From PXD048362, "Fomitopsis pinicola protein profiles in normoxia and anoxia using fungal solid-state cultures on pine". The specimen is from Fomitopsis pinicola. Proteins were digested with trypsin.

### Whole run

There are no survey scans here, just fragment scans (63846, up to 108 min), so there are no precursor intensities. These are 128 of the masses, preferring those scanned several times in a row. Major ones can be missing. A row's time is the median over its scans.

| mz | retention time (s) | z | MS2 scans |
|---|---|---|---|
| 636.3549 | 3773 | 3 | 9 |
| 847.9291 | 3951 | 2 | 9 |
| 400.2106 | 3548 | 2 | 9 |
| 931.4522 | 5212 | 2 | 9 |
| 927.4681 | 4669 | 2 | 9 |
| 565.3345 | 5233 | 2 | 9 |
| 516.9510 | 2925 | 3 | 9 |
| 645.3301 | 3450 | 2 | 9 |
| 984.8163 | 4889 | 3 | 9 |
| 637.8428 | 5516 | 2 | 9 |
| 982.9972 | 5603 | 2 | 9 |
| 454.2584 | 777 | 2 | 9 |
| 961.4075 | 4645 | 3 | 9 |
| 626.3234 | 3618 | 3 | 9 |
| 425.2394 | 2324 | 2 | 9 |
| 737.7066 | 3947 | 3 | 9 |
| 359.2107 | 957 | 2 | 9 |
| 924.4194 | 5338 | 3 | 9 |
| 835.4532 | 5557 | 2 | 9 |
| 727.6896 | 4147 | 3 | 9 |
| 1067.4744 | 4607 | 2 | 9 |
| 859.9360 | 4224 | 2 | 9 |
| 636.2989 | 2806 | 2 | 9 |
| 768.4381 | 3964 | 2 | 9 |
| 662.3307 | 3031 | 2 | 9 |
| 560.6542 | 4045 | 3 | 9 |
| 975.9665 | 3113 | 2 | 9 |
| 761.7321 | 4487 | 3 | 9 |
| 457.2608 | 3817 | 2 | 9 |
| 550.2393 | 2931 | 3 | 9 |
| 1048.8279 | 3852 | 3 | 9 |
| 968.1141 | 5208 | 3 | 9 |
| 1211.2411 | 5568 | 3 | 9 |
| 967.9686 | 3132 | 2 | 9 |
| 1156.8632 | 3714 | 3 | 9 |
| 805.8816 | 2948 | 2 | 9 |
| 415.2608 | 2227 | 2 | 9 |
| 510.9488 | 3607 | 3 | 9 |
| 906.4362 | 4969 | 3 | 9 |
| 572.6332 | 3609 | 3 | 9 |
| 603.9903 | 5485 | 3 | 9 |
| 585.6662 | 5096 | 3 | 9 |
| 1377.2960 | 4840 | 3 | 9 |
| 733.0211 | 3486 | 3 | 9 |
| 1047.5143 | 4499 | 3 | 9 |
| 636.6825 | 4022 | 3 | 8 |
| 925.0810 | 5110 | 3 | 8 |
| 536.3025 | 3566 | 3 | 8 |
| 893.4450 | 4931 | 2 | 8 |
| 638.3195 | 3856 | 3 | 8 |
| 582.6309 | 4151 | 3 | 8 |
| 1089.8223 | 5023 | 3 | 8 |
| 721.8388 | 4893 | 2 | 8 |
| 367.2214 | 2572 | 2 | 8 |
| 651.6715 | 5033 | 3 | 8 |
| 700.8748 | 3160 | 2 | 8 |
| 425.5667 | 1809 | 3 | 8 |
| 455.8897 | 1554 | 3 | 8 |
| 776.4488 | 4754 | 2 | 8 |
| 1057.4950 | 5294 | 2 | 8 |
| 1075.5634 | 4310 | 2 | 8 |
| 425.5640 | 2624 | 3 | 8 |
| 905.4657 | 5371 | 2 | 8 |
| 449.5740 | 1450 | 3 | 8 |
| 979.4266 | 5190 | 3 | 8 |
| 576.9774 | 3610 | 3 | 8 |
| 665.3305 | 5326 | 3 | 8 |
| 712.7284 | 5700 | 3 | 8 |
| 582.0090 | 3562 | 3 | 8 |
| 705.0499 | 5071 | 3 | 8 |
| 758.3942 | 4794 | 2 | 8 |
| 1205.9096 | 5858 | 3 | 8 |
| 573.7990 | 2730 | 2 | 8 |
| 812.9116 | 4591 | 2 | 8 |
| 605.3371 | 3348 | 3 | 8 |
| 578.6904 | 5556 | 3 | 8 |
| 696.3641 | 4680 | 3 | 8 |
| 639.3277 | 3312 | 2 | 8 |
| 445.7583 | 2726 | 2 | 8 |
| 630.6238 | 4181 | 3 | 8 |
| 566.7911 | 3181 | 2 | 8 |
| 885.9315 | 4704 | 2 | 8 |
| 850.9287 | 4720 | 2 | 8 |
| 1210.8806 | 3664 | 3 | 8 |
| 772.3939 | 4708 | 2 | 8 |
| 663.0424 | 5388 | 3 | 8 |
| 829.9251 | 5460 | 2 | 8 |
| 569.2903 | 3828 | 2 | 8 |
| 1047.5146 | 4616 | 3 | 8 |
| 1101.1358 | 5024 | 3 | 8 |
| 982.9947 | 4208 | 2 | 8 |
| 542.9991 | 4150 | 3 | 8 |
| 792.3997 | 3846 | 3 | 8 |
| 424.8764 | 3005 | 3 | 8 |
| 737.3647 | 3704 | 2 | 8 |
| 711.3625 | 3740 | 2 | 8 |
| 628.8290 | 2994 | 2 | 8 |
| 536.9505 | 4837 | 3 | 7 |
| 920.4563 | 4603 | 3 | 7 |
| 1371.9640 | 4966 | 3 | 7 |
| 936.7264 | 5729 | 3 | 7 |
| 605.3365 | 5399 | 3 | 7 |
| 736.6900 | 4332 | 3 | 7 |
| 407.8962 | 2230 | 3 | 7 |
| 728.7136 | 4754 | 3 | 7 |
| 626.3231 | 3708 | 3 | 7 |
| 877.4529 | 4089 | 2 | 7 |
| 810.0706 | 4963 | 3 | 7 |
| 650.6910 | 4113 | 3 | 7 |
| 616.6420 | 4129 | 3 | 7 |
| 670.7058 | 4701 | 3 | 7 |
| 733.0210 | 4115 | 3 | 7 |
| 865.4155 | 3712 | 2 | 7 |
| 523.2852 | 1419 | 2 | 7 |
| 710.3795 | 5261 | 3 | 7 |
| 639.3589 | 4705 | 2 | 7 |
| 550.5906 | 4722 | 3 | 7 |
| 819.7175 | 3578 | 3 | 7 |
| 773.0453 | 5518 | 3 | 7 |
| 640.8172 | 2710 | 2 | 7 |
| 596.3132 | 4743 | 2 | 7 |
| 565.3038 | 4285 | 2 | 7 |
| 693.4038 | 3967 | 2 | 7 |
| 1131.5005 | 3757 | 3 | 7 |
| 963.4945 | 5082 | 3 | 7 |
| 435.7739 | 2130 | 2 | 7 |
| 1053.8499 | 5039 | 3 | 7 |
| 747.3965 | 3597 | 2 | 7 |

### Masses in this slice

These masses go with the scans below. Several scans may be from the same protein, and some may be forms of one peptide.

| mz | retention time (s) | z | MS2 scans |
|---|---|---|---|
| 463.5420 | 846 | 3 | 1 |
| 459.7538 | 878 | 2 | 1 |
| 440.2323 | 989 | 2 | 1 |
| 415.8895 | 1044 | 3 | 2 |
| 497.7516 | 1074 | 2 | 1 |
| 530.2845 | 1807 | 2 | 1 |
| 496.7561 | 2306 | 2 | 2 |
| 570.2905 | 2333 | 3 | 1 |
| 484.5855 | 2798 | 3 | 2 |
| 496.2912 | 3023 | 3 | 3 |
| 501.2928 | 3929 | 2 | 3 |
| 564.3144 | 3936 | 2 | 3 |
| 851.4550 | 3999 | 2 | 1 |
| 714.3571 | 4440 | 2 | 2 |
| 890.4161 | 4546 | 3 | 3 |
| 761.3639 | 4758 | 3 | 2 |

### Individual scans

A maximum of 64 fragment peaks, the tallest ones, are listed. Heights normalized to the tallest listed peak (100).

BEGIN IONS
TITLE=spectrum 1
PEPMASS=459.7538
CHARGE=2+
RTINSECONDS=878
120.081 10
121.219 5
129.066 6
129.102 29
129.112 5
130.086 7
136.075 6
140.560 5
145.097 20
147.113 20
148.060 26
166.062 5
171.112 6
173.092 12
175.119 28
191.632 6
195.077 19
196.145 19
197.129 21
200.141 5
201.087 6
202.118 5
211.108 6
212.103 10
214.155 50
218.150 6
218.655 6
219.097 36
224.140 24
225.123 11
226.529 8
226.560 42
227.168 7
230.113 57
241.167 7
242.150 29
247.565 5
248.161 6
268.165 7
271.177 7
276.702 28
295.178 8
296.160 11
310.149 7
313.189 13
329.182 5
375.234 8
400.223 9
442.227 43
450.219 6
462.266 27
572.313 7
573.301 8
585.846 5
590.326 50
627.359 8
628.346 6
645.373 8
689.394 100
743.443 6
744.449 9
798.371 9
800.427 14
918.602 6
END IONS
Fragment ions: 129.11 -> immonium R, 175.12 -> y(1), 202.12 -> a(2), 212.10 -> b(2)-18, 230.11 -> b(2), 271.18 -> y(2)-17, 329.18 -> b(3), 375.23 -> y(3), 400.22 -> y(7)-18(2+), 462.27 -> y(4), 572.31 -> y(5)-18, 573.30 -> y(5)-17, 590.33 -> y(5), 689.39 -> y(6), 800.43 -> y(7)-17
Candidate: TQVQSSLR
How sure: almost certain, 99%
Protein: Exportin-1/Importin-beta-like domain-containing protein (FOMPIDRAFT_1163505, S8E4K2, Fomitopsis schrenkii)

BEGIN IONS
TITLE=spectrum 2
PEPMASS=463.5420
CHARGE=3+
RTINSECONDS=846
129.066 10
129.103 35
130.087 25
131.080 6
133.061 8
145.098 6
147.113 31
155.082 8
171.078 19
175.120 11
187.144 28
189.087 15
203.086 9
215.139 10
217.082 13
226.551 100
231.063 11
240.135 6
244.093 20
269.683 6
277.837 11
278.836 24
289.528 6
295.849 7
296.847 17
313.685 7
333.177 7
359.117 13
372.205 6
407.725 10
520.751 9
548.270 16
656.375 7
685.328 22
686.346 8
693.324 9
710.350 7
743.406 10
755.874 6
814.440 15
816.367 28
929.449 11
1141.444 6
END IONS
Fragment ions: 129.10 -> y(1)-18, 130.09 -> y(1)-17, 147.11 -> y(1), 189.09 -> a(2), 217.08 -> b(2), 333.18 -> y(3), 359.12 -> internal DDQ, 520.75 -> y(9)-17(2+), 548.27 -> y(5), 685.33 -> y(6), 816.37 -> y(7), 929.45 -> y(8)
Candidate: TDDQIMHNTGEK
How sure: almost certain, 99%
Protein: Polyketide synthase-like phosphopantetheine-binding domain-containing protein (FOMPIDRAFT_1026200, S8DLR4, Fomitopsis schrenkii)

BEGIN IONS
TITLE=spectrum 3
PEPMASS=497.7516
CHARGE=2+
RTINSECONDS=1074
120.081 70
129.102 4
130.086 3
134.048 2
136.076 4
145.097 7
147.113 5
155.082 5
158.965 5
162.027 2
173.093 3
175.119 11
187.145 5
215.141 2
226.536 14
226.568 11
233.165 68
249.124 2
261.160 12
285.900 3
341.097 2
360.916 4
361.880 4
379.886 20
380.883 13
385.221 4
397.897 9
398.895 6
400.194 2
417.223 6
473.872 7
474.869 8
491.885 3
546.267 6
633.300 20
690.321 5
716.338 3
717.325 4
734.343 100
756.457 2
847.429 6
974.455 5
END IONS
Fragment ions: 120.08 -> immonium F, 175.12 -> y(1), 187.15 -> internal IT-28, 215.14 -> internal IT, 233.17 -> a(2), 261.16 -> b(2), 400.19 -> y(3)-17, 417.22 -> y(3), 546.27 -> y(4), 633.30 -> y(5), 716.34 -> y(6)-18, 717.33 -> y(6)-17, 734.34 -> y(6), 847.43 -> y(7)
Candidate: FITSENQR
How sure: almost certain, 99%
Protein: Casein kinase II subunit alpha (FOMPIDRAFT_1024335, S8FLA8, Fomitopsis schrenkii)

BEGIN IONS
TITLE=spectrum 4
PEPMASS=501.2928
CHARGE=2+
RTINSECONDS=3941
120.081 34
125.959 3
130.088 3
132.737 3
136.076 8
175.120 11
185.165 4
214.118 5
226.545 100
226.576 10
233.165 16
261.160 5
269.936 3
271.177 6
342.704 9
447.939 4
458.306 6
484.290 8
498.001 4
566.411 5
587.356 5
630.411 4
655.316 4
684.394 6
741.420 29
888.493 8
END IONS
Fragment ions: 120.08 -> immonium F, 175.12 -> y(1), 233.17 -> a(2), 261.16 -> b(2), 342.70 -> y(6)(2+), 458.31 -> y(4), 587.36 -> y(5), 684.39 -> y(6), 741.42 -> y(7), 888.49 -> y(8)
Candidate: IFGPEILGR
How sure: almost certain, 99%
Protein: Exportin-1/Importin-beta-like domain-containing protein (FOMPIDRAFT_1163505, S8E4K2, Fomitopsis schrenkii)

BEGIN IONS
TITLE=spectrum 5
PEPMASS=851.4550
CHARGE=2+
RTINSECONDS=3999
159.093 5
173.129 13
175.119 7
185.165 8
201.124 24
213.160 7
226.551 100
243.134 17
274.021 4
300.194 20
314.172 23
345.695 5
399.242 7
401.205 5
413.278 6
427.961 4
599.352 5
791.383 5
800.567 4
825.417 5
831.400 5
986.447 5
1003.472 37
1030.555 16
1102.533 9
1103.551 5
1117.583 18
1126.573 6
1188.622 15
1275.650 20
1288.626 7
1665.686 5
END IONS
Fragment ions: 175.12 -> y(1), 243.13 -> b(2), 314.17 -> b(3), 401.21 -> internal EALS, 1030.56 -> y(9), 1117.58 -> y(10), 1188.62 -> y(11), 1275.65 -> y(12)
Candidate: LEALSASGQSEVELLR
How sure: highly likely, 90%
Protein: Polyketide synthase-like phosphopantetheine-binding domain-containing protein (FOMPIDRAFT_1026200, S8DLR4, Fomitopsis schrenkii)
Probable second peptide in the scan: TVVIWVPDSGNGTVEK/2 at m/z 850.95, with 201.12 -> b(2), 300.19 -> b(3), 413.28 -> b(4), 599.35 -> b(5), 1003.47 -> y(10), 1102.53 -> y(11)

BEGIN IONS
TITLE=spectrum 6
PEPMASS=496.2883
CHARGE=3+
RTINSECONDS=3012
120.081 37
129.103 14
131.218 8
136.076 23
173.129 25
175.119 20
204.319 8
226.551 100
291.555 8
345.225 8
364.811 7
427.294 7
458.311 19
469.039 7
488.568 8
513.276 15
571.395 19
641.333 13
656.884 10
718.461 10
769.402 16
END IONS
Fragment ions: 120.08 -> b(2)-17(2+), 175.12 -> y(1), 345.23 -> y(3), 458.31 -> y(4), 513.28 -> b(5), 571.40 -> y(5), 641.33 -> b(6), 656.88 -> b(12)(2+), 718.46 -> y(6), 769.40 -> b(7)
Candidate: VRDAAQQFILVAR
How sure: almost certain, 99%
Protein: Exportin-1/Importin-beta-like domain-containing protein (FOMPIDRAFT_1163505, S8E4K2, Fomitopsis schrenkii)

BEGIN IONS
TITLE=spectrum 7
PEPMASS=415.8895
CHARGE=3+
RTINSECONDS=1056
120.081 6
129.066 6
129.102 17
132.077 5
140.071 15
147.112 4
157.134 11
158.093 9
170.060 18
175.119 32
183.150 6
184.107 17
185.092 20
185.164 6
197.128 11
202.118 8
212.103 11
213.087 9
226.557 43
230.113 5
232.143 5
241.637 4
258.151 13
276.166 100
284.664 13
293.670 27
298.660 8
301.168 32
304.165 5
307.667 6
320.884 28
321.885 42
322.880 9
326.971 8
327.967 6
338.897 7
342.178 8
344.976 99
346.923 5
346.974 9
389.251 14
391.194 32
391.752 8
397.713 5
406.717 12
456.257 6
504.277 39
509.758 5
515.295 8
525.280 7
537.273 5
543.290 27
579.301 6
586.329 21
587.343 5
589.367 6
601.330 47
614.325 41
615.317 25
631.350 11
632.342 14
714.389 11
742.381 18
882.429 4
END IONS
Fragment ions: 157.13 -> a(2), 158.09 -> y(1)-17, 175.12 -> y(1), 276.17 -> y(2), 298.66 -> b(6)-18(2+), 307.67 -> b(6)(2+), 391.19 -> y(3), 456.26 -> b(4), 504.28 -> y(4), 515.30 -> a(5), 525.28 -> b(5)-18, 543.29 -> b(5), 579.30 -> y(10)-17(2+), 586.33 -> a(6), 614.33 -> b(6), 615.32 -> y(5)-17, 632.34 -> y(5), 714.39 -> a(7), 742.38 -> b(7)
Candidate: ALRDSAQLDTR
How sure: almost certain, 99%
Protein: Polyketide synthase-like phosphopantetheine-binding domain-containing protein (FOMPIDRAFT_1026200, S8DLR4, Fomitopsis schrenkii)

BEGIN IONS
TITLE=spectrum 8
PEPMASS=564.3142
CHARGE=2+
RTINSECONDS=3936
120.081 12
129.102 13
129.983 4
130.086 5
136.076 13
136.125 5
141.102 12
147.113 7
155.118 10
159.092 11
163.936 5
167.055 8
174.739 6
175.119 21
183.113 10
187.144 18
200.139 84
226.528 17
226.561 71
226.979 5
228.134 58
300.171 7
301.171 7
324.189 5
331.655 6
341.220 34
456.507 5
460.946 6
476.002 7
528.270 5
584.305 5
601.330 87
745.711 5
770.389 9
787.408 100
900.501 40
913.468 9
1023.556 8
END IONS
Fragment ions: 159.09 -> immonium W, 175.12 -> y(1), 200.14 -> a(2), 228.13 -> b(2), 300.17 -> internal IW, 301.17 -> y(5)(2+), 324.19 -> b(3)-17, 341.22 -> b(3), 584.31 -> y(5)-17, 601.33 -> y(5), 770.39 -> y(6)-17, 787.41 -> y(6), 900.50 -> y(7)
Candidate: NLIWPTVER
How sure: almost certain, 98%
Protein: Polyketide synthase-like phosphopantetheine-binding domain-containing protein (FOMPIDRAFT_1026200, S8DLR4, Fomitopsis schrenkii)

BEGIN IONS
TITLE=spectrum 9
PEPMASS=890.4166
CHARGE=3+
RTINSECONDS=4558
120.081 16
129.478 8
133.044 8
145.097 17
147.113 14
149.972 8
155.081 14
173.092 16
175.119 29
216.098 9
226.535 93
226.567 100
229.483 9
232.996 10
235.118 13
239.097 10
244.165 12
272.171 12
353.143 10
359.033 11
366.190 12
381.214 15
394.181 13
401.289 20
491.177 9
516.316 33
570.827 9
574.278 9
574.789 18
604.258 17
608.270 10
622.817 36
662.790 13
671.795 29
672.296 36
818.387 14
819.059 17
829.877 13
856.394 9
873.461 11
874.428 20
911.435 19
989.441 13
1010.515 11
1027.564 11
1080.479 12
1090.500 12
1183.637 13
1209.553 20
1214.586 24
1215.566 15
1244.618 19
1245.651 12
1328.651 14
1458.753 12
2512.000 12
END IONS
Fragment ions: 120.08 -> immonium F, 175.12 -> y(1), 216.10 -> b(2), 353.14 -> b(4)-17, 574.28 -> y(10)(2+), 622.82 -> y(11)(2+), 911.44 -> y(8), 1010.52 -> y(9), 1244.62 -> y(11)
Candidate: TNPGPLEN(deam)MLNQDPHVQSSVMFGR
How sure: less likely, 35%
Not ruled out: TNPGPLENMLN(deam)QDPHVQSSVMFGR (less likely, 35%); TNPGPLENMLNQ(deam)DPHVQSSVMFGR (less likely, 5%); TN(deam)PGPLENMLNQDPHVQSSVMFGR (less likely, 5%); none of these (less likely, 20%)
Protein: Polyketide synthase-like phosphopantetheine-binding domain-containing protein (FOMPIDRAFT_1026200, S8DLR4, Fomitopsis schrenkii)

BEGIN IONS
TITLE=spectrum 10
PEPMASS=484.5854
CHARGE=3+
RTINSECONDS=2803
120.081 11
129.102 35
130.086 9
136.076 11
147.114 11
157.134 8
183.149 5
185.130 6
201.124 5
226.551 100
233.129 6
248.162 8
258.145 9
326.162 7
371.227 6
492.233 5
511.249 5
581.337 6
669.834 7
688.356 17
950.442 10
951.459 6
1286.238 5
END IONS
Fragment ions: 120.08 -> immonium F, 129.10 -> y(1)-18, 130.09 -> y(1)-17, 136.08 -> immonium Y, 147.11 -> y(1), 183.15 -> a(2), 248.16 -> y(2), 492.23 -> y(4), 669.83 -> y(11)(2+), 688.36 -> y(6), 950.44 -> y(8)
Candidate: LPYKFDPVDETK
How sure: almost certain, 99%
Protein: Polyketide synthase-like phosphopantetheine-binding domain-containing protein (FOMPIDRAFT_1026200, S8DLR4, Fomitopsis schrenkii)

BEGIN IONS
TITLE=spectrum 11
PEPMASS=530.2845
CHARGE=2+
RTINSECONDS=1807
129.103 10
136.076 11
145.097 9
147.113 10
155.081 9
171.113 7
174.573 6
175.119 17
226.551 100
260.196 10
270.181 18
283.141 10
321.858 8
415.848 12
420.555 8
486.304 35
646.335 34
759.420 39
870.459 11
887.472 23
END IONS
Fragment ions: 145.10 -> a(2), 155.08 -> b(2)-18, 175.12 -> y(1), 283.14 -> b(3)-18, 486.30 -> y(4), 646.34 -> y(5), 759.42 -> y(6), 870.46 -> y(7)-17, 887.47 -> y(7)
Candidate: ATQLC(cam)PTLR
How sure: almost certain, 99%
Protein: a variant or close relative of Polyketide synthase-like phosphopantetheine-binding domain-containing protein (FOMPIDRAFT_1026200, S8DLR4, Fomitopsis schrenkii)

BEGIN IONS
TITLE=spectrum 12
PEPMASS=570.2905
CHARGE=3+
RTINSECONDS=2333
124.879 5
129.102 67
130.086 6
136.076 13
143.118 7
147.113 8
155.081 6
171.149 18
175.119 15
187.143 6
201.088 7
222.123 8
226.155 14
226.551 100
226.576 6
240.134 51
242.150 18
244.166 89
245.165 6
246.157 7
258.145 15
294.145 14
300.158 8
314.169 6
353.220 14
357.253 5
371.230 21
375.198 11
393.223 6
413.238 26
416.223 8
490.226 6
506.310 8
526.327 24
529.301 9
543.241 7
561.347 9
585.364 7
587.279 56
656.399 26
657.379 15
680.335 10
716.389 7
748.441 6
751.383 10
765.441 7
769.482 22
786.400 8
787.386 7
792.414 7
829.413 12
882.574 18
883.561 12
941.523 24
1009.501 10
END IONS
Fragment ions: 175.12 -> y(1), 246.16 -> y(2), 294.15 -> y(5)(2+), 375.20 -> y(3), 393.22 -> b(4), 490.23 -> y(4), 506.31 -> b(5), 587.28 -> y(5), 829.41 -> y(7), 1009.50 -> b(10)
Candidate: LHAALESSAELPDEAR
How sure: almost certain, 99%
Protein: Exportin-1/Importin-beta-like domain-containing protein (FOMPIDRAFT_1163505, S8E4K2, Fomitopsis schrenkii)

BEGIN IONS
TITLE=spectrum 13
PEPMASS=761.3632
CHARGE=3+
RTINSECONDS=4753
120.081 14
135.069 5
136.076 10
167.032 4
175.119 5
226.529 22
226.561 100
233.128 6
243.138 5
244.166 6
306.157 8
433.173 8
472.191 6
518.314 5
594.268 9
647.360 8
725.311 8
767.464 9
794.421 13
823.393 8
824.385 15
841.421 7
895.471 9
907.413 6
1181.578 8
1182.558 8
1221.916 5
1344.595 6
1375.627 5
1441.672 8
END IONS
Fragment ions: 120.08 -> immonium F, 136.08 -> immonium Y, 175.12 -> y(1), 306.16 -> y(2), 433.17 -> internal PYGD, 518.31 -> y(4), 594.27 -> b(5)-17, 647.36 -> y(5), 725.31 -> b(6)-17, 794.42 -> y(6), 823.39 -> b(7)-18, 824.39 -> b(7)-17, 895.47 -> y(7), 1181.58 -> y(10), 1441.67 -> y(12)
Candidate: QFTPHMVPYGDNTFELVMR
How sure: highly likely, 90%
Protein: Polyketide synthase-like phosphopantetheine-binding domain-containing protein (FOMPIDRAFT_1026200, S8DLR4, Fomitopsis schrenkii)

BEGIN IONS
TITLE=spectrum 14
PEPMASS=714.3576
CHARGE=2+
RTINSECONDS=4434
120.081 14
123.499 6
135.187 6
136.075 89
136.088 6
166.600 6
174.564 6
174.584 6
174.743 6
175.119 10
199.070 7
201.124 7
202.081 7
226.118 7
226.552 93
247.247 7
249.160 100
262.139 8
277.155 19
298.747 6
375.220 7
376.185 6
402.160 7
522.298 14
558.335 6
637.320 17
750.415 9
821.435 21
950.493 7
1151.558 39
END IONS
Fragment ions: 120.08 -> immonium F, 136.08 -> immonium Y, 201.12 -> internal IS, 202.08 -> internal SN, 249.16 -> a(2), 262.14 -> y(2), 277.16 -> b(2), 375.22 -> y(3), 376.19 -> internal IDF, 402.16 -> internal SNEA, 522.30 -> y(4), 637.32 -> y(5), 750.42 -> y(6), 821.44 -> y(7), 950.49 -> y(8), 1151.56 -> y(10)
Candidate: YISNEAIDFLDK
How sure: almost certain, 99%
Protein: Casein kinase II subunit alpha (FOMPIDRAFT_1024335, S8FLA8, Fomitopsis schrenkii)

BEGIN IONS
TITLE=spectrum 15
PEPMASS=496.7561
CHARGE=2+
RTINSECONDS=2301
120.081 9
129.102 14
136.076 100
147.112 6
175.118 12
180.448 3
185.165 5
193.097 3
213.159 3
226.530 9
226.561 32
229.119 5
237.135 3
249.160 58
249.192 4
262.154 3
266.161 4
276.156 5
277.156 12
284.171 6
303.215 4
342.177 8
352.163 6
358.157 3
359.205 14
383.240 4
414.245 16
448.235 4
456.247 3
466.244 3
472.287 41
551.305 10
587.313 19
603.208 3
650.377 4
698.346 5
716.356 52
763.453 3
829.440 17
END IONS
Fragment ions: 136.08 -> immonium Y, 175.12 -> y(1), 229.12 -> internal DL, 249.16 -> a(2), 277.16 -> b(2), 342.18 -> y(3)-17, 358.16 -> internal LED, 359.21 -> y(3), 472.29 -> y(4), 587.31 -> y(5), 698.35 -> y(6)-18, 716.36 -> y(6), 829.44 -> y(7)
Candidate: YLEDLPSR
How sure: almost certain, 99%
Protein: Polyketide synthase-like phosphopantetheine-binding domain-containing protein (FOMPIDRAFT_1026200, S8DLR4, Fomitopsis schrenkii)

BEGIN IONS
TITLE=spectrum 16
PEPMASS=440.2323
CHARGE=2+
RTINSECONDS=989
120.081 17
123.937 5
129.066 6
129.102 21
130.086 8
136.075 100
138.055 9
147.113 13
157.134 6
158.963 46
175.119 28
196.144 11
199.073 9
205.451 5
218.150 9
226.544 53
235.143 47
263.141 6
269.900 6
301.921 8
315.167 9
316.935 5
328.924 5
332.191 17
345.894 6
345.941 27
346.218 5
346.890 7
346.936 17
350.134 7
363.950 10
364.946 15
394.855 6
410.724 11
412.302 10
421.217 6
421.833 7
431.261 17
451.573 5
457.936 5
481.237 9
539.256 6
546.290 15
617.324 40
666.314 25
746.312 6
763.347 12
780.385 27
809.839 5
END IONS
Fragment ions: 129.10 -> y(1)-18, 130.09 -> y(1)-17, 136.08 -> immonium Y, 147.11 -> y(1), 218.15 -> y(2), 235.14 -> a(2), 263.14 -> b(2), 315.17 -> y(3)-17, 332.19 -> y(3), 350.13 -> internal YAD, 431.26 -> y(4), 546.29 -> y(5), 617.32 -> y(6), 763.35 -> y(7)-17, 780.39 -> y(7)
Candidate: VYADVNAK
How sure: almost certain, 99%
Protein: Casein kinase II subunit alpha (FOMPIDRAFT_1024335, S8FLA8, Fomitopsis schrenkii)

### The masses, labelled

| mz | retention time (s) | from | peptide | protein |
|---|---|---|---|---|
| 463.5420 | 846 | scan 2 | TDDQIMHNTGEK | Polyketide synthase-like phosphopantetheine-binding domain-containing protein (S8DLR4) |
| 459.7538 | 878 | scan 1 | TQVQSSLR | Exportin-1/Importin-beta-like domain-containing protein (S8E4K2) |
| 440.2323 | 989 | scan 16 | VYADVNAK | Casein kinase II subunit alpha (S8FLA8) |
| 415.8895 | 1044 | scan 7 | ALRDSAQLDTR | Polyketide synthase-like phosphopantetheine-binding domain-containing protein (S8DLR4) |
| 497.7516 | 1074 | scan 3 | FITSENQR | Casein kinase II subunit alpha (S8FLA8) |
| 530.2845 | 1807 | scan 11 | ATQLC(cam)PTLR | a variant or close relative of Polyketide synthase-like phosphopantetheine-binding domain-containing protein (S8DLR4) |
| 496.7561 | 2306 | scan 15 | YLEDLPSR | Polyketide synthase-like phosphopantetheine-binding domain-containing protein (S8DLR4) |
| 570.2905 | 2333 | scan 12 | LHAALESSAELPDEAR | Exportin-1/Importin-beta-like domain-containing protein (S8E4K2) |
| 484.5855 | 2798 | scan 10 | LPYKFDPVDETK | Polyketide synthase-like phosphopantetheine-binding domain-containing protein (S8DLR4) |
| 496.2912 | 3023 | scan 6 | VRDAAQQFILVAR | Exportin-1/Importin-beta-like domain-containing protein (S8E4K2) |
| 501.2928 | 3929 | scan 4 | IFGPEILGR | Exportin-1/Importin-beta-like domain-containing protein (S8E4K2) |
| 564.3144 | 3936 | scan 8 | NLIWPTVER | Polyketide synthase-like phosphopantetheine-binding domain-containing protein (S8DLR4) |
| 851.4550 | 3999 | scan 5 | LEALSASGQSEVELLR | Polyketide synthase-like phosphopantetheine-binding domain-containing protein (S8DLR4) |
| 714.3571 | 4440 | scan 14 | YISNEAIDFLDK | Casein kinase II subunit alpha (S8FLA8) |
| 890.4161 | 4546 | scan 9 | TNPGPLEN(deam)MLNQDPHVQSSVMFGR (uncertain) | Polyketide synthase-like phosphopantetheine-binding domain-containing protein (S8DLR4) |
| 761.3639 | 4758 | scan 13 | QFTPHMVPYGDNTFELVMR | Polyketide synthase-like phosphopantetheine-binding domain-containing protein (S8DLR4) |

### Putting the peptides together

- Scans 1, 4, 6 and 12: 4 peptides of Exportin-1/Importin-beta-like domain-containing protein (FOMPIDRAFT_1163505, S8E4K2, Fomitopsis schrenkii). These scans cover residues 179-186, 539-547, 676-691 and 1023-1035 of its 1049 residues.
- Scans 2, 5, 7, 8, 9, 10, 11, 13 and 15: 9 peptides of Polyketide synthase-like phosphopantetheine-binding domain-containing protein (FOMPIDRAFT_1026200, S8DLR4, Fomitopsis schrenkii) or of its close relatives.
- Scans 3, 14 and 16: 3 peptides of Casein kinase II subunit alpha (FOMPIDRAFT_1024335, S8FLA8, Fomitopsis schrenkii). These scans cover residues 12-19 and 285-304 of its 343 residues.